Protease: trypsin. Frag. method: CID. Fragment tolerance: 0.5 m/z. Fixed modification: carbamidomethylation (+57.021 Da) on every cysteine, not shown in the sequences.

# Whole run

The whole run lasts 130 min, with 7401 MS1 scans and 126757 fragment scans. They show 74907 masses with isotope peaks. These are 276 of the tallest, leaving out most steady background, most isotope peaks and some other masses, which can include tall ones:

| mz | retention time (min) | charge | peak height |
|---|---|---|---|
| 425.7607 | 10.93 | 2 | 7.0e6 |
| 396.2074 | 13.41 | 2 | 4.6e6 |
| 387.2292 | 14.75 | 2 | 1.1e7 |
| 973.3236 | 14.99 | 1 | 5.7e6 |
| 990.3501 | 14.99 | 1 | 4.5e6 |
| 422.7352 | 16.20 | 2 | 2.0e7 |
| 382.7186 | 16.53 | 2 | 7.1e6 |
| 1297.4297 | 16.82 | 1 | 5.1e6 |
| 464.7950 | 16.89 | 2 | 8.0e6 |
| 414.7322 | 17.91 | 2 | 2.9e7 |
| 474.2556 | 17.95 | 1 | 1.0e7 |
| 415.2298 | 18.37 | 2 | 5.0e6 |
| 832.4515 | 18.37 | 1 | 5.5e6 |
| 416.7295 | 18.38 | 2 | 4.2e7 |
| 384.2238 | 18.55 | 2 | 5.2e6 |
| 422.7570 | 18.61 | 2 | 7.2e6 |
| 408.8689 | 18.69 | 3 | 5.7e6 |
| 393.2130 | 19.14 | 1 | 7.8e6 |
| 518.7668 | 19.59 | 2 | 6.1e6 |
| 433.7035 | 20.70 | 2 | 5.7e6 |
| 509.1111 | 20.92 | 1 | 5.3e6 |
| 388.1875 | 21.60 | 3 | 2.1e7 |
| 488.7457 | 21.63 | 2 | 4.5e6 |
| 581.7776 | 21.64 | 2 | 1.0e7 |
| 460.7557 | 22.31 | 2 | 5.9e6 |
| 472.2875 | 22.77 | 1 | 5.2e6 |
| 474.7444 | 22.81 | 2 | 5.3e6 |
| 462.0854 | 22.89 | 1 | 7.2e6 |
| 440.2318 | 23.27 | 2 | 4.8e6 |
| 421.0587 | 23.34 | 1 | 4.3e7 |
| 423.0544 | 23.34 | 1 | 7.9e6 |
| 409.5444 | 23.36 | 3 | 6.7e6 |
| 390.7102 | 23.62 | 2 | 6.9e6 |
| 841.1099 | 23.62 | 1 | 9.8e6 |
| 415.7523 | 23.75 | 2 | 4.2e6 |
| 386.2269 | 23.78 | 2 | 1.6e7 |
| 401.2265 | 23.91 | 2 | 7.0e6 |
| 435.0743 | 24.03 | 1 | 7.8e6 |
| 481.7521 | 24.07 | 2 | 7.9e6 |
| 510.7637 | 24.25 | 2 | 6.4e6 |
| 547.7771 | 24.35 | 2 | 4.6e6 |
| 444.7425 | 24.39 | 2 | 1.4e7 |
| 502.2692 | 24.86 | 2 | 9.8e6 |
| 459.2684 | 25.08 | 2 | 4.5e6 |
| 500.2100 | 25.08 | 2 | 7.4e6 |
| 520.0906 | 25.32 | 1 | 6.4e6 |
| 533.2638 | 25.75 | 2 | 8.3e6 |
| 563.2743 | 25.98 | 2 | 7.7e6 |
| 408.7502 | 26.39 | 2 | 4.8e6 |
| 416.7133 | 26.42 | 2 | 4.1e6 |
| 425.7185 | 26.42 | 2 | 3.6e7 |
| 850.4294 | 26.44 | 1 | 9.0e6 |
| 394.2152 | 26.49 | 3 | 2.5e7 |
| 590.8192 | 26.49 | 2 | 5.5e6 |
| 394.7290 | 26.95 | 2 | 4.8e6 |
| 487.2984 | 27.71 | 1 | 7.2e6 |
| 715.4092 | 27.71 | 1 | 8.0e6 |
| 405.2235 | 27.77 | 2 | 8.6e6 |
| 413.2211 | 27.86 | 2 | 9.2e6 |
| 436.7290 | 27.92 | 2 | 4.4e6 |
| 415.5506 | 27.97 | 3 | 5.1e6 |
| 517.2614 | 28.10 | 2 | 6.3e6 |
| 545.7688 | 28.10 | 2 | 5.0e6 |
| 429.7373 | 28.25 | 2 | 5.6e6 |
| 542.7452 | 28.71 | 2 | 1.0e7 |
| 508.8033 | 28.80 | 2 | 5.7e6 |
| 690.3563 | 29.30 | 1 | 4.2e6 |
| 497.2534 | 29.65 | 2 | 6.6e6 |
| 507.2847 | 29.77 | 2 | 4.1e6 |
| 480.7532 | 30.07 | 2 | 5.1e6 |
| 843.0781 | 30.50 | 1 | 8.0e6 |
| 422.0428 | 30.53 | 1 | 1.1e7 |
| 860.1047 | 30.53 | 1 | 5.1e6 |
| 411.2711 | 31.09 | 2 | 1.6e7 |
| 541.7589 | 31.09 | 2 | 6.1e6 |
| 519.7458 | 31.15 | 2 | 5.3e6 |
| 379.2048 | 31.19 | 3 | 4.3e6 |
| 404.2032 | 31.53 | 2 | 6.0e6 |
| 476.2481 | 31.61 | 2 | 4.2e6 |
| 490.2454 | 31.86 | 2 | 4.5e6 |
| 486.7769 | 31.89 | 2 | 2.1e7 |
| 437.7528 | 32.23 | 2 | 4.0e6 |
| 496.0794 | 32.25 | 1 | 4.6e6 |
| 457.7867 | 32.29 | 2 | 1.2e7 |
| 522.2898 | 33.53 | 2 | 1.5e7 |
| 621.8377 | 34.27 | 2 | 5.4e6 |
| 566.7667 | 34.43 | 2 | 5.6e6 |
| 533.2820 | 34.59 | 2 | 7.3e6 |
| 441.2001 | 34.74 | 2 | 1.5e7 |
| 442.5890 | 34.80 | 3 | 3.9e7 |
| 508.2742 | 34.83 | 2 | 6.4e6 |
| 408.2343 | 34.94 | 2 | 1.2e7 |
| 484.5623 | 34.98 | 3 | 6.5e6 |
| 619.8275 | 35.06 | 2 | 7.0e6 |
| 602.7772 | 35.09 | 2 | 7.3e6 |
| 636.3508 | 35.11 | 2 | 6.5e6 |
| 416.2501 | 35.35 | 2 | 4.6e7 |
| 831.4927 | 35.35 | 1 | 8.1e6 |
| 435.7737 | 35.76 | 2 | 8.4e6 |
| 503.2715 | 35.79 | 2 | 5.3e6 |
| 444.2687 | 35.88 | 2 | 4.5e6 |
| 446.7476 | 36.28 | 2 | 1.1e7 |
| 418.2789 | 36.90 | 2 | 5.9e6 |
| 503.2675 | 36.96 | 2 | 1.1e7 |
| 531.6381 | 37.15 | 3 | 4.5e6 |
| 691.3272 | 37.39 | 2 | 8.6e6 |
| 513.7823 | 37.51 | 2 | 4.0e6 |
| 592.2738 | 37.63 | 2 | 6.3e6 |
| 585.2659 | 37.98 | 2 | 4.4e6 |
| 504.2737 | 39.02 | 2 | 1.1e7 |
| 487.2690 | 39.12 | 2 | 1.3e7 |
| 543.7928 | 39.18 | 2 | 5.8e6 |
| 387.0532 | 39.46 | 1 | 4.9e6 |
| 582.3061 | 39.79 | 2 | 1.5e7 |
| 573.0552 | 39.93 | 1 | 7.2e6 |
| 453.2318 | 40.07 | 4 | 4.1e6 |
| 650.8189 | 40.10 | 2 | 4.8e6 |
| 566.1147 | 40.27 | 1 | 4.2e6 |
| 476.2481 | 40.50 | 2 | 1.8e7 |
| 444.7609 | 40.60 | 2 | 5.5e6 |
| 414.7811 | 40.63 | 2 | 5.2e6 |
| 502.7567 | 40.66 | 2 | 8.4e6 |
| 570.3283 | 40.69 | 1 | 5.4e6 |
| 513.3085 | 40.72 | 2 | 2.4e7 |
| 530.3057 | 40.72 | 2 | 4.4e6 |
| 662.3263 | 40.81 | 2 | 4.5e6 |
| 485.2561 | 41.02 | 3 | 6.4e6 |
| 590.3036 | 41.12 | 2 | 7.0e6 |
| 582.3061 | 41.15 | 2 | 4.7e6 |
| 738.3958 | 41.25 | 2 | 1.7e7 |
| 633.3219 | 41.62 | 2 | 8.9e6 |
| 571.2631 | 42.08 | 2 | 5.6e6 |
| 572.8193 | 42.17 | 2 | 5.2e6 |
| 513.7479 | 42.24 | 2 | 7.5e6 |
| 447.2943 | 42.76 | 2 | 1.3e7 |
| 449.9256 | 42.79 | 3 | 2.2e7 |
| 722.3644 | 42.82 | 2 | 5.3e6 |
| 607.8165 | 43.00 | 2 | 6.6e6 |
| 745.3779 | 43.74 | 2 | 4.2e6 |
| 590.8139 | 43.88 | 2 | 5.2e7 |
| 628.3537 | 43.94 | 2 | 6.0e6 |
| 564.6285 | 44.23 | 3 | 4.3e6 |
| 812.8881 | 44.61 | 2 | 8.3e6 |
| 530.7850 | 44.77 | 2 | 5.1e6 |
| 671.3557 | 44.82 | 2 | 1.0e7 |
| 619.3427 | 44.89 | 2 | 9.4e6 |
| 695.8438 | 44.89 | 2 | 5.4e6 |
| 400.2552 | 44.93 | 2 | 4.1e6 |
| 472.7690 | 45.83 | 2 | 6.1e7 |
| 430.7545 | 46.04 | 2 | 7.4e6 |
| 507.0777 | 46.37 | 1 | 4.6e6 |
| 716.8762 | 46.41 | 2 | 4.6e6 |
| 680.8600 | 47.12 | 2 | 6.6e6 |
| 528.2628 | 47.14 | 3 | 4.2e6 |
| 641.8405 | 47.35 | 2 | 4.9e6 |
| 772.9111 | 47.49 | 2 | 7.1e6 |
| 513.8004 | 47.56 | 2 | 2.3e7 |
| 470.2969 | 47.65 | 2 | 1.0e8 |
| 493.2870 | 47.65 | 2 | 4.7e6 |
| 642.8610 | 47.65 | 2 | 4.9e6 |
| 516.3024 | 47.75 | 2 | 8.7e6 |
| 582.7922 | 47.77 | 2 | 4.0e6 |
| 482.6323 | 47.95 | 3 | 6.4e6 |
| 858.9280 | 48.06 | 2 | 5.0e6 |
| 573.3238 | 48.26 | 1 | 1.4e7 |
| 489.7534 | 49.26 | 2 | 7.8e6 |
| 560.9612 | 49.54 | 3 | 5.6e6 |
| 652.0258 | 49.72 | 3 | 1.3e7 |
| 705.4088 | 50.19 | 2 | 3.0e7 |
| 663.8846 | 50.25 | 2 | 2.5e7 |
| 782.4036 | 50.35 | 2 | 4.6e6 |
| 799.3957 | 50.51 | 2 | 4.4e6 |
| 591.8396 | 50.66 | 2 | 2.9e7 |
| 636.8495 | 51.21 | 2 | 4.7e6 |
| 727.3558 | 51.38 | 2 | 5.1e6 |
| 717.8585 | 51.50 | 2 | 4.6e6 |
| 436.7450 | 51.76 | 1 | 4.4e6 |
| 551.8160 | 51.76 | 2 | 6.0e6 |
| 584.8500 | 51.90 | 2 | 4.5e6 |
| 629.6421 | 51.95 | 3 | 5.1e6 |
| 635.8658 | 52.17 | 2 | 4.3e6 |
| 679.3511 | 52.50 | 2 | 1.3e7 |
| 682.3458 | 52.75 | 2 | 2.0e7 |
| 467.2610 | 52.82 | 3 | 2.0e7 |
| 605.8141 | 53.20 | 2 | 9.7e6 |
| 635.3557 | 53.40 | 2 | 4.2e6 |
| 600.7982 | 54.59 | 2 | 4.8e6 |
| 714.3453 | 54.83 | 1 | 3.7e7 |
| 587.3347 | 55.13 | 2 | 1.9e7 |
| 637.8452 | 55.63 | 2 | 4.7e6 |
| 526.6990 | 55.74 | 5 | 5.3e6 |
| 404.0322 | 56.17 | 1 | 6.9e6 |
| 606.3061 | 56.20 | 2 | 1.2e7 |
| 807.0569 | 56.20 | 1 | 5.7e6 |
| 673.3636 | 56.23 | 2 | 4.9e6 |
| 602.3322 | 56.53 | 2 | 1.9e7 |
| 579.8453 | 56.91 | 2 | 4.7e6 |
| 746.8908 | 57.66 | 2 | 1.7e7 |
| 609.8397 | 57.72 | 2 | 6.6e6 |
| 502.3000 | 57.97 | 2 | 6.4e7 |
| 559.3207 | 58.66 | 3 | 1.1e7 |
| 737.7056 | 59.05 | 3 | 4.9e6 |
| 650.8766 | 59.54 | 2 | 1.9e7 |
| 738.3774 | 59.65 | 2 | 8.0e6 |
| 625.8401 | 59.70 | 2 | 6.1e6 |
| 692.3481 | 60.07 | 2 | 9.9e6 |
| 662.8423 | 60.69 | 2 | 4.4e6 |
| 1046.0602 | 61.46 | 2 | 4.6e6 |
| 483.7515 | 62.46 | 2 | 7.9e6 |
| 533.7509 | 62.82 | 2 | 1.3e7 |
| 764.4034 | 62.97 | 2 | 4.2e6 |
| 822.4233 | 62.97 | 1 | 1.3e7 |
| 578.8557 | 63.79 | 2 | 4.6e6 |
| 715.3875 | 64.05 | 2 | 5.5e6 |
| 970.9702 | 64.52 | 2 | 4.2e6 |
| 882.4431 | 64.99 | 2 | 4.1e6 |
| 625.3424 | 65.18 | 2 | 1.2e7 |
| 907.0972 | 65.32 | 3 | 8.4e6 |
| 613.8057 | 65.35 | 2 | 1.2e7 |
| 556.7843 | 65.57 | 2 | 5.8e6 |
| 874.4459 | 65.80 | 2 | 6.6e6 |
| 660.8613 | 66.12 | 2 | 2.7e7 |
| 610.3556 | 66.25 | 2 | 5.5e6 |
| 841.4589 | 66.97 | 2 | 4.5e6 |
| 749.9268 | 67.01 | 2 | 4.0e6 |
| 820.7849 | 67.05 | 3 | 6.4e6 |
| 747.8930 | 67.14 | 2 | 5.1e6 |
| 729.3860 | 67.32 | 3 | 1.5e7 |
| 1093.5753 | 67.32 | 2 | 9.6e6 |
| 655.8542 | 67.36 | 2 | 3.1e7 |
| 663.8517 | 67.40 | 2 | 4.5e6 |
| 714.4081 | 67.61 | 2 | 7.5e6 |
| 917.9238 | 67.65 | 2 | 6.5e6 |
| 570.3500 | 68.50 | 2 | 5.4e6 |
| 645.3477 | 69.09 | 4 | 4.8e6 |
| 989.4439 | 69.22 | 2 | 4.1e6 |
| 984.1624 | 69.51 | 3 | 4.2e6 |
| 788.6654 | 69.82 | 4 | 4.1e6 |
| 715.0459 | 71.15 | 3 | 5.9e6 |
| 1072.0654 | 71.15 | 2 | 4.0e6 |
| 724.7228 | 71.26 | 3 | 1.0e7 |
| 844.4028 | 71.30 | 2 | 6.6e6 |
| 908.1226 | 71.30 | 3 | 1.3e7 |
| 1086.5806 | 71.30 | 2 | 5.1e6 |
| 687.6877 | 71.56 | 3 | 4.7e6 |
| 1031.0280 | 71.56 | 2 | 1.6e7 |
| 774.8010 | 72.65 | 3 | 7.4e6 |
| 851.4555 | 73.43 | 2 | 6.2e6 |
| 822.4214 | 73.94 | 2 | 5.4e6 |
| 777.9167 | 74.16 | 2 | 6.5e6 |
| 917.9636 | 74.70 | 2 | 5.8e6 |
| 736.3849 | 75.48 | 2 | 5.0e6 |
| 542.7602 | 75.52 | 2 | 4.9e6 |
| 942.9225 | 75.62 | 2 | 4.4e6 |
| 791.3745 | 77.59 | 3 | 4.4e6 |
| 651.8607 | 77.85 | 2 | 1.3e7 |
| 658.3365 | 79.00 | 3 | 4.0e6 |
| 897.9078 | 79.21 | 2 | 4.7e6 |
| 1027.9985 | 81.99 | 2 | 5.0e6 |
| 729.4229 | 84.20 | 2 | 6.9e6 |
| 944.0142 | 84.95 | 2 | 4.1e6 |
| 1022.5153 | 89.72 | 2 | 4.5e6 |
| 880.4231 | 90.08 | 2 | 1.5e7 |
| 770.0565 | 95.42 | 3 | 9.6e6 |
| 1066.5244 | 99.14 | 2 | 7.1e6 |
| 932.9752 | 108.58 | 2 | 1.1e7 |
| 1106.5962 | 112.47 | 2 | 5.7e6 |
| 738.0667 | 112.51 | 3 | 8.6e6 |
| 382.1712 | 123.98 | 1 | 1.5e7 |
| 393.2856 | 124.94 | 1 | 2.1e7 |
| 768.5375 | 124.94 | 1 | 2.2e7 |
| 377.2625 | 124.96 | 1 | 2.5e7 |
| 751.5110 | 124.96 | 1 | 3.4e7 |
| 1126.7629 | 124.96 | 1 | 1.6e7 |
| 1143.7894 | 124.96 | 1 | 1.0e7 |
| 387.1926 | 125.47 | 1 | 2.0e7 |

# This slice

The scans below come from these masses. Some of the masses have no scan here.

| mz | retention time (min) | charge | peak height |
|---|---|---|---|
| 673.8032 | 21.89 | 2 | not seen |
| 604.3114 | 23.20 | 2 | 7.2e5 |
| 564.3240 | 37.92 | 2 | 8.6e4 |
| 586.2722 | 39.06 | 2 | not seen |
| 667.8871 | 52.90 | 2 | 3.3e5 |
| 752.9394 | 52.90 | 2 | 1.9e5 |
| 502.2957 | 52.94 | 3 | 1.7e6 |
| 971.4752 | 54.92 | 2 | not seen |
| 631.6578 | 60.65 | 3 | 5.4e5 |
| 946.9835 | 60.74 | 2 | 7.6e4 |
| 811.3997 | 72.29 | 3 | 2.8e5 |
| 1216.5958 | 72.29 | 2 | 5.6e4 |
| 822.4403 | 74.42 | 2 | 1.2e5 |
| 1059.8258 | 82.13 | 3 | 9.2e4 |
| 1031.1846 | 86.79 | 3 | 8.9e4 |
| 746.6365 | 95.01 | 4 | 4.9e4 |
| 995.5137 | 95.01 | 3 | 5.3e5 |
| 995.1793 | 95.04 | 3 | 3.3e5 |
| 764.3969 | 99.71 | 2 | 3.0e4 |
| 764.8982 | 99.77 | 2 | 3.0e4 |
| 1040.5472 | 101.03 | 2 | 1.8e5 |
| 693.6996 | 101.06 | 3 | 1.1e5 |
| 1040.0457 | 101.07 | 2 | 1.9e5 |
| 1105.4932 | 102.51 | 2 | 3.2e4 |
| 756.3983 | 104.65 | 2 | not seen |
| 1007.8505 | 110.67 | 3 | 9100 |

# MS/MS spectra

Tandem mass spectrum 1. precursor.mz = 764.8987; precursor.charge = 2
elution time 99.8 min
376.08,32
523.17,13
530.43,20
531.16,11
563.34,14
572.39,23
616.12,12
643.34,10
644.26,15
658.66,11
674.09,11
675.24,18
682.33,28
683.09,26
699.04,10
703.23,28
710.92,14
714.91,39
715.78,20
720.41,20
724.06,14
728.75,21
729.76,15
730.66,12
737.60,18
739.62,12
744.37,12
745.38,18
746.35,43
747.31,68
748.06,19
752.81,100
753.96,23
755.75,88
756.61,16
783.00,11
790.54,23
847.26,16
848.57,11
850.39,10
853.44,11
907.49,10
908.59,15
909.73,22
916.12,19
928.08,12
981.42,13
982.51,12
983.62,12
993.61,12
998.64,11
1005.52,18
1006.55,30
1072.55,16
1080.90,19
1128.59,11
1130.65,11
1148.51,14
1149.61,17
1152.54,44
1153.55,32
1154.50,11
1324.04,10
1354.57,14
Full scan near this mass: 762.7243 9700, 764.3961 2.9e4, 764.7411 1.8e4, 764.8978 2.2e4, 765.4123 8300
Putative IDs: {"M[Oxidation]DIFNTFIELLR selected as M+1": "60%"}
Fragment assignments: b3 = 376.08; b4 = 523.17; y4 = 530.43; y5 = 643.34; p-H2O++ = 755.75; y6 = 790.54; b8-NH3 = 981.42; b8 = 998.64; y8 = 1005.52; y9 = 1152.54; y9 13C = 1153.55

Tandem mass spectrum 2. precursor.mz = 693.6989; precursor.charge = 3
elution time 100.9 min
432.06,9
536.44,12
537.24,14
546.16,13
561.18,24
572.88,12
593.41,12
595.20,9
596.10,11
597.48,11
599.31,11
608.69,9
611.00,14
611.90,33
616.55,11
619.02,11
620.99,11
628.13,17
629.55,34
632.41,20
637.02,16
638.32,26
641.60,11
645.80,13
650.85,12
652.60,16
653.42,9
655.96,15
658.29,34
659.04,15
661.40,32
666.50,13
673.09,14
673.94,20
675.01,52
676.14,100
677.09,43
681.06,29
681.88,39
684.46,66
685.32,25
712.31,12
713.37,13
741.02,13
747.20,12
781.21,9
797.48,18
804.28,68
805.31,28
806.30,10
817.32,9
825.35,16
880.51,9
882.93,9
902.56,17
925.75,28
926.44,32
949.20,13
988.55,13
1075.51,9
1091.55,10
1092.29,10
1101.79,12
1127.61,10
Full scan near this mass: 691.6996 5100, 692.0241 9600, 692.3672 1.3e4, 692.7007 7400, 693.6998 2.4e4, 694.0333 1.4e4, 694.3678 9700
Putative IDs: {"DLSGLLLLYSSLGDAEGVEK": "99%"}
Fragment assignments: y4 = 432.06; y11++ = 546.16; y5 = 561.18; b6 = 599.31; b12-H2O++ = 629.55; y6 = 632.41; b12++ = 638.32; y13++ = 684.46; b7 = 712.31; y14++ = 741.02; y7 = 747.20; y15++ or a8 = 797.48; y8 = 804.28; y8 13C = 805.31; b8 = 825.35; b18++ = 902.56; y18++ = 926.44; b9 = 988.55; b10 = 1075.51; y11 = 1091.55

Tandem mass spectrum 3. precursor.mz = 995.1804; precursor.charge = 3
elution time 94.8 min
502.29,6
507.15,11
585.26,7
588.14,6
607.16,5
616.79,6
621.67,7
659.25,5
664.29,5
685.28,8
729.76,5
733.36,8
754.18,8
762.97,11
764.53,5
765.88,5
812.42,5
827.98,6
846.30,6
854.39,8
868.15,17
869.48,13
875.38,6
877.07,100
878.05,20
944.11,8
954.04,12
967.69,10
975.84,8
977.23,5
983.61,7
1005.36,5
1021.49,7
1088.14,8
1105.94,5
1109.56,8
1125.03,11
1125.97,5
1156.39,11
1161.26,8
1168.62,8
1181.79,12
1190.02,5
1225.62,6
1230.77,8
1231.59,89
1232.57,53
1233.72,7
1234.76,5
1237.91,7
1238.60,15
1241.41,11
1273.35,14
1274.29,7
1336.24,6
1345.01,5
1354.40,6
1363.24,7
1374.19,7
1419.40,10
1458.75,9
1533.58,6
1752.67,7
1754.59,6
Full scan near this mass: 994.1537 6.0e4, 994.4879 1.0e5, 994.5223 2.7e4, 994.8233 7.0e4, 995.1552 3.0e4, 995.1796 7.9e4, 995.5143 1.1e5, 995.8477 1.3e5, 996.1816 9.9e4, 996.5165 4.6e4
Putative IDs: {"GGLEEIRNEAVDLENIPIEEVFEQLK": "90%"}
Fragment assignments: y5 = 664.29; b16-H2O++ = 868.15; b8 = 869.48; y7-NH3 = 875.38; b16++ = 877.07; y8 = 1021.49; b11 = 1168.62; y10 = 1231.59; y10 13C = 1232.57; b25++ = 1419.40; y12 = 1458.75; b16 = 1752.67

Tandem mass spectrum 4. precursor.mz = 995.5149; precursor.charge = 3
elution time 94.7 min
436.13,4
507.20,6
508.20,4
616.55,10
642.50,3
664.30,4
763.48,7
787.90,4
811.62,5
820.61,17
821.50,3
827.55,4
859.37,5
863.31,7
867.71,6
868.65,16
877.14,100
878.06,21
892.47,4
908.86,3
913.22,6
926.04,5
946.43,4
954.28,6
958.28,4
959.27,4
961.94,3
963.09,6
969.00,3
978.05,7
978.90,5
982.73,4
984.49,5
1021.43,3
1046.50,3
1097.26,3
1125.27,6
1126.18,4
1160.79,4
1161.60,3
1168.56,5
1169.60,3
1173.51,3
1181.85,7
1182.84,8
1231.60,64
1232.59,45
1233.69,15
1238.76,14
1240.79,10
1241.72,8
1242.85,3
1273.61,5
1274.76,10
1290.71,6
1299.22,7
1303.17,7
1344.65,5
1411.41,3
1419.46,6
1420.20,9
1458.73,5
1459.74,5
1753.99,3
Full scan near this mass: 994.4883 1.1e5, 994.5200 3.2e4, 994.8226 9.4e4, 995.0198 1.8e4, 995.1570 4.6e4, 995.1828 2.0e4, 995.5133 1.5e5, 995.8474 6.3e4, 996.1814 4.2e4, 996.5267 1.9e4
Putative IDs: {"GGLEEIRNEAVDLENIPIEEVFEQLK selected as M+1": "85%"}
Fragment assignments: y10++ = 616.55; b12++ = 642.50; y5 = 664.30; b15++ = 820.61; b16++ = 877.14; y7 = 892.47; y16++ = 958.28; y8 = 1021.43; b19++ = 1046.50; b21++ = 1160.79; b11 = 1168.56; b11 13C = 1169.60; y10 = 1231.60; y10 13C = 1232.59; y21-H2O++ = 1240.79; y11 = 1344.65; b25++ = 1419.46; y12 = 1458.73; y12 13C = 1459.74

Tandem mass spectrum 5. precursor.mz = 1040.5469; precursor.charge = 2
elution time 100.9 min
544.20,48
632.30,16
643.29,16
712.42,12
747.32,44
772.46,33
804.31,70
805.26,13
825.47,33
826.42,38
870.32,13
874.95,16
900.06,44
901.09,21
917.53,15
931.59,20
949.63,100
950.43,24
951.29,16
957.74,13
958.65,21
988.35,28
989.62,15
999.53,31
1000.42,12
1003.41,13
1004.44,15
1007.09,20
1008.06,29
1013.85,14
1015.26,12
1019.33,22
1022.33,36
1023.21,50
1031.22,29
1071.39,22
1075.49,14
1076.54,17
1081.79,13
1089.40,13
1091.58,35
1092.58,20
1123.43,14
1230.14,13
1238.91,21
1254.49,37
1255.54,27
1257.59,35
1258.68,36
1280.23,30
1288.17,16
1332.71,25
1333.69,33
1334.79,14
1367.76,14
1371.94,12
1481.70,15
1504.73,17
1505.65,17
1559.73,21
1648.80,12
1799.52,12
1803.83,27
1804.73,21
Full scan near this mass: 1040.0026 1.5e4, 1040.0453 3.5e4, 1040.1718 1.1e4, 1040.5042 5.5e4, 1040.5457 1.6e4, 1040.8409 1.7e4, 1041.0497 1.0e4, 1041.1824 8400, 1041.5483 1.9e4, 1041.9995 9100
Putative IDs: {"DLSGLLLLYSSLGDAEGVEK selected as M+1": "90%"}
Fragment assignments: y5-NH3 = 544.20; y6 = 632.30; b7 = 712.42; y7 = 747.32; y8 = 804.31; y8 13C = 805.26; b8 = 825.47; y9 = 917.53; y10 = 1004.44; p-H2O++ = 1031.22; b10 = 1075.49; y11 = 1091.58; y11 13C = 1092.58; y12 = 1254.49; y12 13C = 1255.54; b12-H2O = 1257.59; b13 = 1332.71; y13 = 1367.76; b18 = 1803.83; b18 13C = 1804.73

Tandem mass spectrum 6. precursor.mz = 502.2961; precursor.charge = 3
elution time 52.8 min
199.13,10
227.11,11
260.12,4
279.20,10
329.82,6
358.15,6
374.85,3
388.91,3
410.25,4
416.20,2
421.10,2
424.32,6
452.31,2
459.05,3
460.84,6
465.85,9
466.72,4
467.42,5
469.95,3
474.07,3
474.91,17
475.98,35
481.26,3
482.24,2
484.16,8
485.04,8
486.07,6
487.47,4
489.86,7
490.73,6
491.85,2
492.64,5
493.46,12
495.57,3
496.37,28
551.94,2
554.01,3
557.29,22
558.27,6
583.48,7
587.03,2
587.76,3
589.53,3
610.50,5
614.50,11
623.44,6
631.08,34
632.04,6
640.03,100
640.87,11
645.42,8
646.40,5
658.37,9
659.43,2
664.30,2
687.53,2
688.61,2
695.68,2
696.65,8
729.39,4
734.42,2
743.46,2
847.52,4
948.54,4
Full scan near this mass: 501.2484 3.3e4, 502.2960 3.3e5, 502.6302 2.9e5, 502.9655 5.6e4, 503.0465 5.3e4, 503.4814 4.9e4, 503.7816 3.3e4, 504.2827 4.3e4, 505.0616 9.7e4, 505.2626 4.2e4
Putative IDs: {"LILAHDLATPAELK": "50%", "LLLAHDLATPAELK": "50%"}
Fragment assignments for the first candidate: a2 = 199.13; b2 = 227.11; y2 = 260.12; y5++ = 279.20; b8++ = 424.32; b9-H2O++ = 465.85; b9++ = 474.91; p-H2O+++ = 496.37; y5 = 557.29; y5 13C = 558.27; y11++ = 583.48; b12-H2O++ = 614.50; b12++ = 623.44; y12-H2O++ = 631.08; y12++ = 640.03; y6 = 658.37; y6 13C = 659.43; y13++ = 696.65; y7 = 729.39; b8 = 847.52; b9 = 948.54

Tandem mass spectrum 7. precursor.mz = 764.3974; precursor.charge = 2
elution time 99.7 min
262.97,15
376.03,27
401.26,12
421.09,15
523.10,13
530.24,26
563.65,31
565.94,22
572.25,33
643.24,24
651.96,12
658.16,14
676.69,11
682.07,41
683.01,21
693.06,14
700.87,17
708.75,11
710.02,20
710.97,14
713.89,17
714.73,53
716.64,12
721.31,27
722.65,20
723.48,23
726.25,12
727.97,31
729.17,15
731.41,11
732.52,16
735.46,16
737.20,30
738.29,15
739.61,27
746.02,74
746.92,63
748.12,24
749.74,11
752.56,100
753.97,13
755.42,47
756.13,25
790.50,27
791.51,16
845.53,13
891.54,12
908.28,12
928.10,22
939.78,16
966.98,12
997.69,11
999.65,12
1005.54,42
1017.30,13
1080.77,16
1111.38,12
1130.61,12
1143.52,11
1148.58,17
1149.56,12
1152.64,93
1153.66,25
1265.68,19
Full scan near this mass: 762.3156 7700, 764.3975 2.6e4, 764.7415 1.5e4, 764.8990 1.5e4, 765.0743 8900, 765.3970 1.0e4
Putative IDs: {"M[Oxidation]DIFNTFIELLR": "99%"}
Fragment assignments: b2 = 262.97; b3 = 376.03; y3 = 401.26; b4 = 523.10; y4 = 530.24; y5 = 643.24; y11-H2O++ = 682.07; b6-NH3 = 721.31; p-H2O++ = 755.42; y6 = 790.50; y6 13C = 791.51; y7 = 891.54; y8 = 1005.54; y9 = 1152.64; y9 13C = 1153.66; y10 = 1265.68

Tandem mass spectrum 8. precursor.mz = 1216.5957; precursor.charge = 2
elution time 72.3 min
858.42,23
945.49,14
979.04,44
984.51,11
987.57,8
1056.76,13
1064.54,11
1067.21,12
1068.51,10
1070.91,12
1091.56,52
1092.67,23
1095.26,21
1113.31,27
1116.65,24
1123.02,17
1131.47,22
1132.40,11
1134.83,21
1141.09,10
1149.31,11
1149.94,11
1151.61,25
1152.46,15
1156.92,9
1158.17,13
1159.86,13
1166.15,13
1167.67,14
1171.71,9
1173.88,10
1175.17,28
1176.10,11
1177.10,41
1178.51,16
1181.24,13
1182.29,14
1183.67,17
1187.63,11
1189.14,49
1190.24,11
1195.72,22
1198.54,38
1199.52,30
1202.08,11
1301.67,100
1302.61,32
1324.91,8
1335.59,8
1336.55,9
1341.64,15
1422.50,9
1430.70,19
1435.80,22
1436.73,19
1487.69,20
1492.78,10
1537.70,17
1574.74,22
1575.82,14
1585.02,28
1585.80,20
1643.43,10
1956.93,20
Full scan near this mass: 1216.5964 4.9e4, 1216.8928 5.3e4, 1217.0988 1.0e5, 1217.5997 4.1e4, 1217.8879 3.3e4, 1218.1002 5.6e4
Putative IDs: {"[Acetyl]-SASSTPVDASGEPIPTSSVLMAASK": "90%"}
Fragment assignments: b9 = 858.42; b10 = 945.49; y20++ = 979.04; y11 = 1091.56; y11 13C = 1092.67; y23++ = 1116.65; b12 = 1131.47; b12 13C = 1132.40; y12-NH3 = 1187.63; y13 = 1301.67; y13 13C = 1302.61; b14 = 1341.64; y14 = 1430.70; y15 = 1487.69; y16 = 1574.74; y16 13C = 1575.82; y20 = 1956.93

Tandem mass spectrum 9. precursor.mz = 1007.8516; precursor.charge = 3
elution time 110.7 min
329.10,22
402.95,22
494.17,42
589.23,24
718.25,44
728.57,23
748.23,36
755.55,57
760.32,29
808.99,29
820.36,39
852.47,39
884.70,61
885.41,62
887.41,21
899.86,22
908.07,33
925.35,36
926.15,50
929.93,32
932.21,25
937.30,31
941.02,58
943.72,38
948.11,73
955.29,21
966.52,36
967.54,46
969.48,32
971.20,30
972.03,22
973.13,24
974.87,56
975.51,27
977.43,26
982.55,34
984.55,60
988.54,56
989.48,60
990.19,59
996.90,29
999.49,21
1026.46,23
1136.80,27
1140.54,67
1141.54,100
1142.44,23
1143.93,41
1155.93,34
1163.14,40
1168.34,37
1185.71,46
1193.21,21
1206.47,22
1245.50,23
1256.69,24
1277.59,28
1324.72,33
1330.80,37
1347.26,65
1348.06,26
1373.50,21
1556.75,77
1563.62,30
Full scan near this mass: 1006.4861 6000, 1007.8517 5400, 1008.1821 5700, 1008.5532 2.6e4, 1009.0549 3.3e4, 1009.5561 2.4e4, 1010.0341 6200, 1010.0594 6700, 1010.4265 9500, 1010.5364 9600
Putative IDs: {"EVQAGGQVTVVQSLLEELPGQFLEYMR selected as M+1": "60%"}
Fragment assignments: a3 = 329.10; b15++ = 755.55; b16++ = 820.36; b9-H2O = 852.47; b17++ = 884.70; b18-H2O++ = 932.21; b18++ = 941.02; b10 = 969.48; y16++ = 977.43; b19++ = 989.48; y17++ or y8-NH3 = 1026.46; y9 = 1140.54; b22++ = 1155.93

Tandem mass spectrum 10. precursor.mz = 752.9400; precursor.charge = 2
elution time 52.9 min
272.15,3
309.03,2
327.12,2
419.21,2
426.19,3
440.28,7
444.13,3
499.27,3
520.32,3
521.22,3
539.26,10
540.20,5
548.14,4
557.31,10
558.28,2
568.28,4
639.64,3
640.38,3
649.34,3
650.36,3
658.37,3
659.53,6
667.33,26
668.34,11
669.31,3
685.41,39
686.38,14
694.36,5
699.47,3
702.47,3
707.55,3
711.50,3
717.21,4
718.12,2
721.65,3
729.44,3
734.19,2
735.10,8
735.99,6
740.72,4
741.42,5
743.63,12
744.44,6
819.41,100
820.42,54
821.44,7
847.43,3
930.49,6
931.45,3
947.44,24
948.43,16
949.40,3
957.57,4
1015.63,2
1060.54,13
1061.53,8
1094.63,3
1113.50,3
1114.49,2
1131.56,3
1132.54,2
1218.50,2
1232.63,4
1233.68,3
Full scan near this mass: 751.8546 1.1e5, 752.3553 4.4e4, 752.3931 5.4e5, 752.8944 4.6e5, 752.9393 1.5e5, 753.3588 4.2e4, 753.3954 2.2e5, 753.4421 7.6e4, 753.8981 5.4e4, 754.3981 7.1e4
Putative IDs: {"LILAHDLATPAELK": "45%", "LLLAHDLATPAELK": "45%"}
Fragment assignments for the first candidate: a5 = 520.32; y5-H2O = 539.26; y5 = 557.31; y5 13C = 558.28; y6 = 658.37; y7-H2O = 711.50; y7 = 729.44; p-H2O++ = 743.63; a8 = 819.41; b8 = 847.43; b9-H2O = 930.49; b9-H2O 13C = 931.45; y9 = 957.57; y10 = 1094.63

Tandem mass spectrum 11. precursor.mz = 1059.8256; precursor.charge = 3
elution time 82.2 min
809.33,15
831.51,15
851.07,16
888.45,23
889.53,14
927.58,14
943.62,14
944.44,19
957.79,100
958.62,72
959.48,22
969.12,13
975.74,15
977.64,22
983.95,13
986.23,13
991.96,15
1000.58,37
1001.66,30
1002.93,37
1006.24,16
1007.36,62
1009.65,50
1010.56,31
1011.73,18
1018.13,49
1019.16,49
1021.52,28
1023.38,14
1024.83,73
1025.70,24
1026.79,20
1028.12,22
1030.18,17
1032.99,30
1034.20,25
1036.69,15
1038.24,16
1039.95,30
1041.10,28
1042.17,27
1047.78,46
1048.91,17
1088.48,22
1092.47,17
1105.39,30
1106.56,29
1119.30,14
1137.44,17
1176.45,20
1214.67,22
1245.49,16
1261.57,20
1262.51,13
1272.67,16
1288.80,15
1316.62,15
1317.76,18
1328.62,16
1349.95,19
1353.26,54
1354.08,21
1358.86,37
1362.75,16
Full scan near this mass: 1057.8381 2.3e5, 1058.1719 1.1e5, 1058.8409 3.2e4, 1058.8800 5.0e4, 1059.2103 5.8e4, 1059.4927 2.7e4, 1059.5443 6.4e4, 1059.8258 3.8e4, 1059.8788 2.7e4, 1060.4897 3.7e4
Putative IDs: {"NCSVLQWNPDMSTQLILASDDDNSPSLR selected as M+1": "80%"}
Fragment assignments: b14++ = 831.51; b7 = 888.45; b7 13C = 889.53; b16++ = 944.44; y9 = 1018.13; b18++ = 1036.69; y19++ = 1039.95; y10-NH3 or y20++ = 1088.48; y10 = 1105.39; y11 = 1176.45; b24++ = 1353.26; y24++ = 1358.86

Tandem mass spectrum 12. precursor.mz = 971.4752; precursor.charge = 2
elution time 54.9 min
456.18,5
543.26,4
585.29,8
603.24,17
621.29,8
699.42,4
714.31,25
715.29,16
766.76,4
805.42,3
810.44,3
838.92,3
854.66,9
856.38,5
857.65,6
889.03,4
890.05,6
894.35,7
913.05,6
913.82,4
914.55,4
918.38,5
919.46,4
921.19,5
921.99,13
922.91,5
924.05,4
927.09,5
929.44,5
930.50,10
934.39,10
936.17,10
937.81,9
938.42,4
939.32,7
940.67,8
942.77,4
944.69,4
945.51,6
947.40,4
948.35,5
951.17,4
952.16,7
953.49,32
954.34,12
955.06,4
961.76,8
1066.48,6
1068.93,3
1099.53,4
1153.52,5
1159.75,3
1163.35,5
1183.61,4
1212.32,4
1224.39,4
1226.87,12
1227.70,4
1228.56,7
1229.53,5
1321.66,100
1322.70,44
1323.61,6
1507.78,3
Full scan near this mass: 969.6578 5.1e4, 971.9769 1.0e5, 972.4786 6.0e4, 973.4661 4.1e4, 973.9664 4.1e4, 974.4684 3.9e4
Putative IDs: {"TEGFSVPASSTYTAVEAPK": "99%"}
Fragment assignments: y5 = 543.26; b6-H2O = 603.24; b6 = 621.29; b10-H2O = 945.51; y10 = 1066.48; y11 = 1153.52; y13 = 1321.66; y13 13C = 1322.70; y15 = 1507.78

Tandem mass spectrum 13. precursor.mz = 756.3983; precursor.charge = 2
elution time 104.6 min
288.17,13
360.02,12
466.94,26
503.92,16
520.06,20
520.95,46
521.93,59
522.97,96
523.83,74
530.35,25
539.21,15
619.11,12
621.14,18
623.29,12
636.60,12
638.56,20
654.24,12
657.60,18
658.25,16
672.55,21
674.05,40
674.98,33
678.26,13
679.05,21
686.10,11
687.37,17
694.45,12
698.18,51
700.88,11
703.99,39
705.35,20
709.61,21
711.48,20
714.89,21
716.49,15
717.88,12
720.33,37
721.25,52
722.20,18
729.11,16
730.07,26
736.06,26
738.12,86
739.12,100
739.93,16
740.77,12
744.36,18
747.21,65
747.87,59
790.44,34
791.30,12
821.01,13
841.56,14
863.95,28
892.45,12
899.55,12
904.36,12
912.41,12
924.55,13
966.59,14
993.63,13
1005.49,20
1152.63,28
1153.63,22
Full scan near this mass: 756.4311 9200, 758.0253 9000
Compared with scan 7, this peptide measures about 16.00 Da lighter. Recurring here: that scan's y4, y6, y8 and y9. Shifted by that mass: that scan's b3 to 360.02.
Putative IDs: {"MDIFNTFIELLR": "95%"}
Fragment assignments: y2 = 288.17; b3 = 360.02; y4 = 530.35; b5 = 621.14; b6-NH3 = 705.35; p-H2O++ = 747.21; y6 = 790.44; y6 13C = 791.30; y8 = 1005.49; y9 = 1152.63; y9 13C = 1153.63

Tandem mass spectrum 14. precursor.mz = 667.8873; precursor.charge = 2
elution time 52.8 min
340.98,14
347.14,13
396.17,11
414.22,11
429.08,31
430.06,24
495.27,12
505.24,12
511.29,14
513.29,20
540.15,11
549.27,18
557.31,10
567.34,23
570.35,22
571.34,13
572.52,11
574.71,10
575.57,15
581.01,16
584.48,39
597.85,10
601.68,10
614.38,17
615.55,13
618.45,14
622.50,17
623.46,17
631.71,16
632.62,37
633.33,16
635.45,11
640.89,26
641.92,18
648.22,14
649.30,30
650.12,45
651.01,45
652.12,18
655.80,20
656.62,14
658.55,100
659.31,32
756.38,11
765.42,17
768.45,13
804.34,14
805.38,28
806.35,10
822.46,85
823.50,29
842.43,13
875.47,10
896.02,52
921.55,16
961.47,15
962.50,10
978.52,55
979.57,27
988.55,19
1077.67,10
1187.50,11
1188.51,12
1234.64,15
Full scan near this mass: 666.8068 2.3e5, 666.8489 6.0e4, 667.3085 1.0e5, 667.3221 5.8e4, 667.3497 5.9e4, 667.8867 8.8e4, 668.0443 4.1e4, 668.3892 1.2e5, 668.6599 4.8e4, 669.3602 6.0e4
Putative IDs: {"VSAVGVGVVYGSIK": "99%"}
Fragment assignments: y3 = 347.14; b5-H2O = 396.17; b5 = 414.22; b6-H2O = 495.27; b6 = 513.29; y5-H2O = 549.27; y5 = 567.34; b7 = 570.35; y13++ = 618.45; p-H2O++ = 658.55; y7 = 765.42; b9 = 768.45; y8 = 822.46; y8 13C = 823.50; y9 = 921.55; y10 = 978.52; y10 13C = 979.57; b11 = 988.55; y11 = 1077.67

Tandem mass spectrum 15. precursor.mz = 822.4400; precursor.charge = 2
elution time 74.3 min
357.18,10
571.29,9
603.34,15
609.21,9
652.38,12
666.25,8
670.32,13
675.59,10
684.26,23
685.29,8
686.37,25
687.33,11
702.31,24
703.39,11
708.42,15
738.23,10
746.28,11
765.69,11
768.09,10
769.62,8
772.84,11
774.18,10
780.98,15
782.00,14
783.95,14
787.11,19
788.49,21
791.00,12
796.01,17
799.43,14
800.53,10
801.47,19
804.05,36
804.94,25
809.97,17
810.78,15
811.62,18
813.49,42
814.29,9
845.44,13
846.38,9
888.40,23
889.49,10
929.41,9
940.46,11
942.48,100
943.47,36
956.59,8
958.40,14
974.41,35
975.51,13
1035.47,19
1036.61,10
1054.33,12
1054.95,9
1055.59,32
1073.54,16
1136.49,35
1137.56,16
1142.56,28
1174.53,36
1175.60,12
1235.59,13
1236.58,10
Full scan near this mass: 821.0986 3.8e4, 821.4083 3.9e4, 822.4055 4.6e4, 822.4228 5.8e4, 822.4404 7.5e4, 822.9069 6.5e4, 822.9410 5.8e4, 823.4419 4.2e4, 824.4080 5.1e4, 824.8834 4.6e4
Putative IDs: {"IDQITVEELDILDK": "99%"}
Fragment assignments: b3 = 357.18; b5 = 571.29; y5 = 603.34; b6-H2O = 652.38; b6 = 670.32; y12++ = 708.42; b7 = 799.43; p-H2O++ = 813.49; y7 = 845.44; y7 13C = 846.38; y8 = 974.41; y8 13C = 975.51; y9 = 1073.54; y10 = 1174.53; y10 13C = 1175.60

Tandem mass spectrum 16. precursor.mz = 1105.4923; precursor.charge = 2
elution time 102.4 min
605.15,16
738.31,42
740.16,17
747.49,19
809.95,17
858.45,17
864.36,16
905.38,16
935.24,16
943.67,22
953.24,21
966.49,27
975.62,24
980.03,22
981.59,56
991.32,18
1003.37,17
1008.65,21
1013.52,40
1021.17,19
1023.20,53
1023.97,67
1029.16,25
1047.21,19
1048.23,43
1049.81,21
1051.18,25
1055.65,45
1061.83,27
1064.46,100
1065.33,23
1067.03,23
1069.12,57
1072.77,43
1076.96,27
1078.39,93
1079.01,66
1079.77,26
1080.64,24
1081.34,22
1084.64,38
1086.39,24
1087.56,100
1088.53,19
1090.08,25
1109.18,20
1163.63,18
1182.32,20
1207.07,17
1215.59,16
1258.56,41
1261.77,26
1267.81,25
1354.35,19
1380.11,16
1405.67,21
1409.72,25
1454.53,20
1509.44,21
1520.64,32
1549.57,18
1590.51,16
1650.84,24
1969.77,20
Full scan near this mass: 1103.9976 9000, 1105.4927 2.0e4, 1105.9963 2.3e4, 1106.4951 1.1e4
Putative IDs: {"IQGDFEDFYEDIFDELSK": "90%"}
Fragment assignments: y6 = 738.31; b8-NH3 = 935.24; y8 = 966.49; y10 = 1258.56; y11 = 1405.67; b12-H2O = 1454.53; y12 = 1520.64

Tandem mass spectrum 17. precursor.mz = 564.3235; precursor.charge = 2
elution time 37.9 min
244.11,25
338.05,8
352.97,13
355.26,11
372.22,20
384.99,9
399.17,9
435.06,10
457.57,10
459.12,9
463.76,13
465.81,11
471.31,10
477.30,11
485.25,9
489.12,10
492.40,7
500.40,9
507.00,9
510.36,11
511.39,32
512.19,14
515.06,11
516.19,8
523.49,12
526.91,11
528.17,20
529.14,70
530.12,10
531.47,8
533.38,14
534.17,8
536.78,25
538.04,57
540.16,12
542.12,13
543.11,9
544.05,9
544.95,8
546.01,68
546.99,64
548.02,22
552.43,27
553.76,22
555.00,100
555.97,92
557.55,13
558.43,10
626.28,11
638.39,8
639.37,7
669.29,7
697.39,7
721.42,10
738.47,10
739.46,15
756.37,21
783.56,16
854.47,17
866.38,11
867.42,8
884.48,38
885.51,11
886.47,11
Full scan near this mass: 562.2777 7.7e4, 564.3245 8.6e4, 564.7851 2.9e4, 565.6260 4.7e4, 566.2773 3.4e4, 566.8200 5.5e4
Putative IDs: {"SSVANLALQPK": "99%"}
Fragment assignments: y2 = 244.11; y3 = 372.22; b5 = 459.12; y9++ = 477.30; y4 = 485.25; p-H2O++ = 555.00; b7-NH3 = 626.28; y6 = 669.29; b8-H2O = 738.47; b8 = 756.37; y7 = 783.56; y8 = 854.47; b9 = 884.48; b9 13C = 885.51

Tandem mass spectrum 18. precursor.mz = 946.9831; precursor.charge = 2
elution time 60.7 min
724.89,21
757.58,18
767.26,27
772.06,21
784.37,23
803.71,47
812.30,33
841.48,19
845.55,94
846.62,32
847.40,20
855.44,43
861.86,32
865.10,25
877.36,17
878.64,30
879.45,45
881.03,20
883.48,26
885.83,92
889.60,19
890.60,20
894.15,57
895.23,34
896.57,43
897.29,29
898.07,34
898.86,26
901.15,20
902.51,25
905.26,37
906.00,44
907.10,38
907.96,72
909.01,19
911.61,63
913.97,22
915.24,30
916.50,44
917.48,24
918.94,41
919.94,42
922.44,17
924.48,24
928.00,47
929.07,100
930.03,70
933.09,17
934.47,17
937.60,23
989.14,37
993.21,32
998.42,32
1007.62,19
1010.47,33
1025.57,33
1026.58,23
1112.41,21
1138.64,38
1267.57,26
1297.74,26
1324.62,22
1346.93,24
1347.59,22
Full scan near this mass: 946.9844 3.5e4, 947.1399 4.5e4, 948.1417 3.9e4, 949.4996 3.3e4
Putative IDs: {"GLVQDLEKDQGSSEFLK": "99%"}
Fragment assignments: y7 = 767.26; b8 = 883.48; b9 = 998.42; y9 = 1010.47; y10 = 1138.64; y11 = 1267.57

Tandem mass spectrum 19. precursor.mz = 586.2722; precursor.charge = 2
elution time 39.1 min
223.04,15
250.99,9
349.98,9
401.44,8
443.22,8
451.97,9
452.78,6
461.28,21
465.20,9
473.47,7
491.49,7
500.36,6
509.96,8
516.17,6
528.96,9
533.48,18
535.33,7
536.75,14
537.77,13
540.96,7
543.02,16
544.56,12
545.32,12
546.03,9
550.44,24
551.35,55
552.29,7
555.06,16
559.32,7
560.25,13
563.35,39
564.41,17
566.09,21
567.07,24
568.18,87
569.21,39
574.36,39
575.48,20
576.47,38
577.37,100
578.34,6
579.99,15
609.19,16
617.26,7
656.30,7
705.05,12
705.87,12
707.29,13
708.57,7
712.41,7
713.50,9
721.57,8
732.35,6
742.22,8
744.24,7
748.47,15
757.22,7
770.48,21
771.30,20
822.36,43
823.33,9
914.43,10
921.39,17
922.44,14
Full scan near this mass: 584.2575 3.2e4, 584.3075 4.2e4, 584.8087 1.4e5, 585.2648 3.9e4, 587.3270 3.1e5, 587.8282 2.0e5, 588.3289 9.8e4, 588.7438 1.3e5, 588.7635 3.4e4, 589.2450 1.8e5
Putative IDs: {"SYVDGSPSFGR": "99%"}
Fragment assignments: a2 = 223.04; b2 = 250.99; b3 = 349.98; y9++ = 461.28; b4 = 465.20; y10++ = 543.02; y5 = 563.35; y5 13C = 564.41; p-H2O++ = 577.37; b6 = 609.19; y7 = 707.29; y8 = 822.36; y8 13C = 823.33; y9 = 921.39

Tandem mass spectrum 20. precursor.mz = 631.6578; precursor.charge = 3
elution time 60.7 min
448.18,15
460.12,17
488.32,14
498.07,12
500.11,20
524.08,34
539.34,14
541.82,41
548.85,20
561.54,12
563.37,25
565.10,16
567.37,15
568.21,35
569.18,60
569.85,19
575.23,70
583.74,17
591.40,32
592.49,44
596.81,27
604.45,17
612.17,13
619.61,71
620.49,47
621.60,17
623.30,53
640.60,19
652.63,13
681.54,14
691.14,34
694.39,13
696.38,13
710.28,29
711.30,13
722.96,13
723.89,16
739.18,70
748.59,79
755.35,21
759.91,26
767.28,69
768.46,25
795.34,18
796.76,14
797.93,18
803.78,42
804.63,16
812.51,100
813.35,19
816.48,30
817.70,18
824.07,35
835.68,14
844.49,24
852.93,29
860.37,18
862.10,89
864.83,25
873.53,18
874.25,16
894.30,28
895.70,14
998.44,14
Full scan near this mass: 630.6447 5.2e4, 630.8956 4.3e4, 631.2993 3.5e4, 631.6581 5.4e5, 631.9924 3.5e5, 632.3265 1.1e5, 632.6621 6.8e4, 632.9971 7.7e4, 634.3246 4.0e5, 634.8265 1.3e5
Putative IDs: {"GLVQDLEKDQGSSEFLK": "99%"}
Fragment assignments: y8++ = 448.18; y10++ = 569.85; y15+++ = 575.23; b11++ = 592.49; y5 = 623.30; y12++ = 691.14; y6 = 710.28; y6 13C = 711.30; y13++ = 748.59; b7 = 755.35; y7 = 767.28; y7 13C = 768.46; y14++ = 812.51; y15++ = 862.10; b9 = 998.44

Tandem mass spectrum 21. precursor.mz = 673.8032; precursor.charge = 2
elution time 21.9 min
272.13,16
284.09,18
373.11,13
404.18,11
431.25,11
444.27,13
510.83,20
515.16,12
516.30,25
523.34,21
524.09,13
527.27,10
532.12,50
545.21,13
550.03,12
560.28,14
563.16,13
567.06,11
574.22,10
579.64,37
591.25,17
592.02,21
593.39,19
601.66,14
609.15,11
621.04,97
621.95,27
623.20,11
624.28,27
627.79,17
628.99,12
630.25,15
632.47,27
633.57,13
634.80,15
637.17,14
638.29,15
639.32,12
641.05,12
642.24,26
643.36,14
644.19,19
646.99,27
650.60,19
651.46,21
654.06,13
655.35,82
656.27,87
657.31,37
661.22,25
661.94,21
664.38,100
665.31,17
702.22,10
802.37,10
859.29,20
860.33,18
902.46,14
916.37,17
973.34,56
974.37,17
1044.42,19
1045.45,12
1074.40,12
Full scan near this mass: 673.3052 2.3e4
Putative IDs: {"STIAGGGGGDDDAPR selected as M+1": "99%"}
Fragment assignments: y2 = 272.13; b3-H2O = 284.09; b4 = 373.11; y13++ = 579.64; p-H2O++ = 664.38; y8 = 802.37; y9 = 859.29; y10 = 916.37; y11 = 973.34; y11 13C = 974.37; y12 = 1044.42; y12 13C = 1045.45; b13 = 1074.40

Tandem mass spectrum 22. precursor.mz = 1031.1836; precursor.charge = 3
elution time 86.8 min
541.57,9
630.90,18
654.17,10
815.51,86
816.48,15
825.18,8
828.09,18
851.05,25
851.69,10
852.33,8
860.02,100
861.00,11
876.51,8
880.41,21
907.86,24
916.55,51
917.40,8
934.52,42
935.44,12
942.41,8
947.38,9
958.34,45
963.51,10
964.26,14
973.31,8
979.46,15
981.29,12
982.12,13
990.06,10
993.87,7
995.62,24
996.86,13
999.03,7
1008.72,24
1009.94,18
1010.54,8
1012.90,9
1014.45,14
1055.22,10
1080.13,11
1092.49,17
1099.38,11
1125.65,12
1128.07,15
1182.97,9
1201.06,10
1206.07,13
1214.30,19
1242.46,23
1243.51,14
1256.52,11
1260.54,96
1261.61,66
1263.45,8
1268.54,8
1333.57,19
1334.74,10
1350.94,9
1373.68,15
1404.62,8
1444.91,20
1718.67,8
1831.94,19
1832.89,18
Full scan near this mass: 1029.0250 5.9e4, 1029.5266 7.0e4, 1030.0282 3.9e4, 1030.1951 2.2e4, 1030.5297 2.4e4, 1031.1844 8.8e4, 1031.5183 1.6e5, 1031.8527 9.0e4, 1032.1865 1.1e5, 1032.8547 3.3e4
Putative IDs: {"VGGTIIYDNTLWGGTVALPAGTPMSDLDTR": "90%"}
Fragment assignments: y12++ = 630.90; b16-H2O++ = 815.51; b17-H2O++ = 851.05; y17++ = 851.69; b17++ = 860.02; y18++ = 880.41; b18++ = 916.55; y8 = 934.52; y8 13C = 935.44; y19++ = 973.31; y10 = 1092.49; b23++ or y22-H2O++ = 1128.07; y12 = 1260.54; y12 13C = 1261.61; b12 = 1333.57; b12 13C = 1334.74; y13 = 1373.68; b17 = 1718.67; b18 = 1831.94; b18 13C = 1832.89

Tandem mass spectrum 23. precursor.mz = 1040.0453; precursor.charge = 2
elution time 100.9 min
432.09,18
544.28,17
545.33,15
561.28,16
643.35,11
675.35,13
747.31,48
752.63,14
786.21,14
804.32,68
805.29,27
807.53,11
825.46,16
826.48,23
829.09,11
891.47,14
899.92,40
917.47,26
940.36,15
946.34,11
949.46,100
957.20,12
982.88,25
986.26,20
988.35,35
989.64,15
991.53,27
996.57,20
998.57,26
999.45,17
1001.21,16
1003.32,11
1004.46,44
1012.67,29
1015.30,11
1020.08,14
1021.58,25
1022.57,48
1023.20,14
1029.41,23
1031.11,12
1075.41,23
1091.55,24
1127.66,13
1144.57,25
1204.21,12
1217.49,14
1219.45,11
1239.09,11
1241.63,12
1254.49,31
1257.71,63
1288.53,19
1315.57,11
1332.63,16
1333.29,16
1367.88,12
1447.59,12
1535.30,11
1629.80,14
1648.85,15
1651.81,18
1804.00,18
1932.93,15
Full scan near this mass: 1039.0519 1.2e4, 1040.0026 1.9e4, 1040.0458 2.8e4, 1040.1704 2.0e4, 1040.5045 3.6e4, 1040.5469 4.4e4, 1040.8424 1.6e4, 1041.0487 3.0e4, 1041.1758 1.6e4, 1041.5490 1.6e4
Same neutral mass as scan 2, in a different charge state and at about the same time. Recurring here: scan 2's b8, b9, b10, y4, y5, y7, y8 and y11.
Putative IDs: {"DLSGLLLLYSSLGDAEGVEK": "99%"}
Fragment assignments: y4 = 432.09; y5-NH3 = 544.28; y5 = 561.28; y7 = 747.31; y8 = 804.32; y8 13C = 805.29; b8-H2O = 807.53; b8 = 825.46; y9 = 917.47; b9 = 988.35; y10 = 1004.46; p-H2O++ = 1031.11; b10 = 1075.41; y11 = 1091.55; b11-H2O = 1144.57; y12 = 1254.49; b12-H2O = 1257.71; b13 = 1332.63; b14 = 1447.59; b16-H2O = 1629.80; b18 = 1804.00; b19 = 1932.93

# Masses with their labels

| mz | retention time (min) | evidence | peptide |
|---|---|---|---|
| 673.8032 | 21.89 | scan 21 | STIAGGGGGDDDAPR selected as M+1 |
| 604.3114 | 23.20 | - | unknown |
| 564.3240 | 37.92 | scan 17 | SSVANLALQPK |
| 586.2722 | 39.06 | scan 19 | SYVDGSPSFGR |
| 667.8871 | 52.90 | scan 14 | VSAVGVGVVYGSIK |
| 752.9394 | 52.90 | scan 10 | LILAHDLATPAELK (I or L uncertain) |
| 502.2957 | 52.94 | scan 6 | LILAHDLATPAELK (I or L uncertain) |
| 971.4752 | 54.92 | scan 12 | TEGFSVPASSTYTAVEAPK |
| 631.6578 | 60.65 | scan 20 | GLVQDLEKDQGSSEFLK |
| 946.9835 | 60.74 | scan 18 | GLVQDLEKDQGSSEFLK |
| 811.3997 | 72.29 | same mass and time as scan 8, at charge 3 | [Acetyl]-SASSTPVDASGEPIPTSSVLMAASK |
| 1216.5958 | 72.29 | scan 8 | [Acetyl]-SASSTPVDASGEPIPTSSVLMAASK |
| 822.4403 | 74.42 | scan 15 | IDQITVEELDILDK |
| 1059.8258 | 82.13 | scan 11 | NCSVLQWNPDMSTQLILASDDDNSPSLR selected as M+1 (uncertain) |
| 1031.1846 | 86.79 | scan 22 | VGGTIIYDNTLWGGTVALPAGTPMSDLDTR |
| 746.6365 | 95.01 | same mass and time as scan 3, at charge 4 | GGLEEIRNEAVDLENIPIEEVFEQLK |
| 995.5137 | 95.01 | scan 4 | GGLEEIRNEAVDLENIPIEEVFEQLK selected as M+1 |
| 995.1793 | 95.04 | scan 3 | GGLEEIRNEAVDLENIPIEEVFEQLK |
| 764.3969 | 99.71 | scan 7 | M[Oxidation]DIFNTFIELLR |
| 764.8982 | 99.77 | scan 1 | M[Oxidation]DIFNTFIELLR selected as M+1 (uncertain) |
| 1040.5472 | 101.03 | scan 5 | DLSGLLLLYSSLGDAEGVEK selected as M+1 |
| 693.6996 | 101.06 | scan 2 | DLSGLLLLYSSLGDAEGVEK |
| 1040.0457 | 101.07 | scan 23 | DLSGLLLLYSSLGDAEGVEK |
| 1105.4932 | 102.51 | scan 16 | IQGDFEDFYEDIFDELSK |
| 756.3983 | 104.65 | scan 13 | MDIFNTFIELLR |
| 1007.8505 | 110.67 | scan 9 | EVQAGGQVTVVQSLLEELPGQFLEYMR selected as M+1 (uncertain) |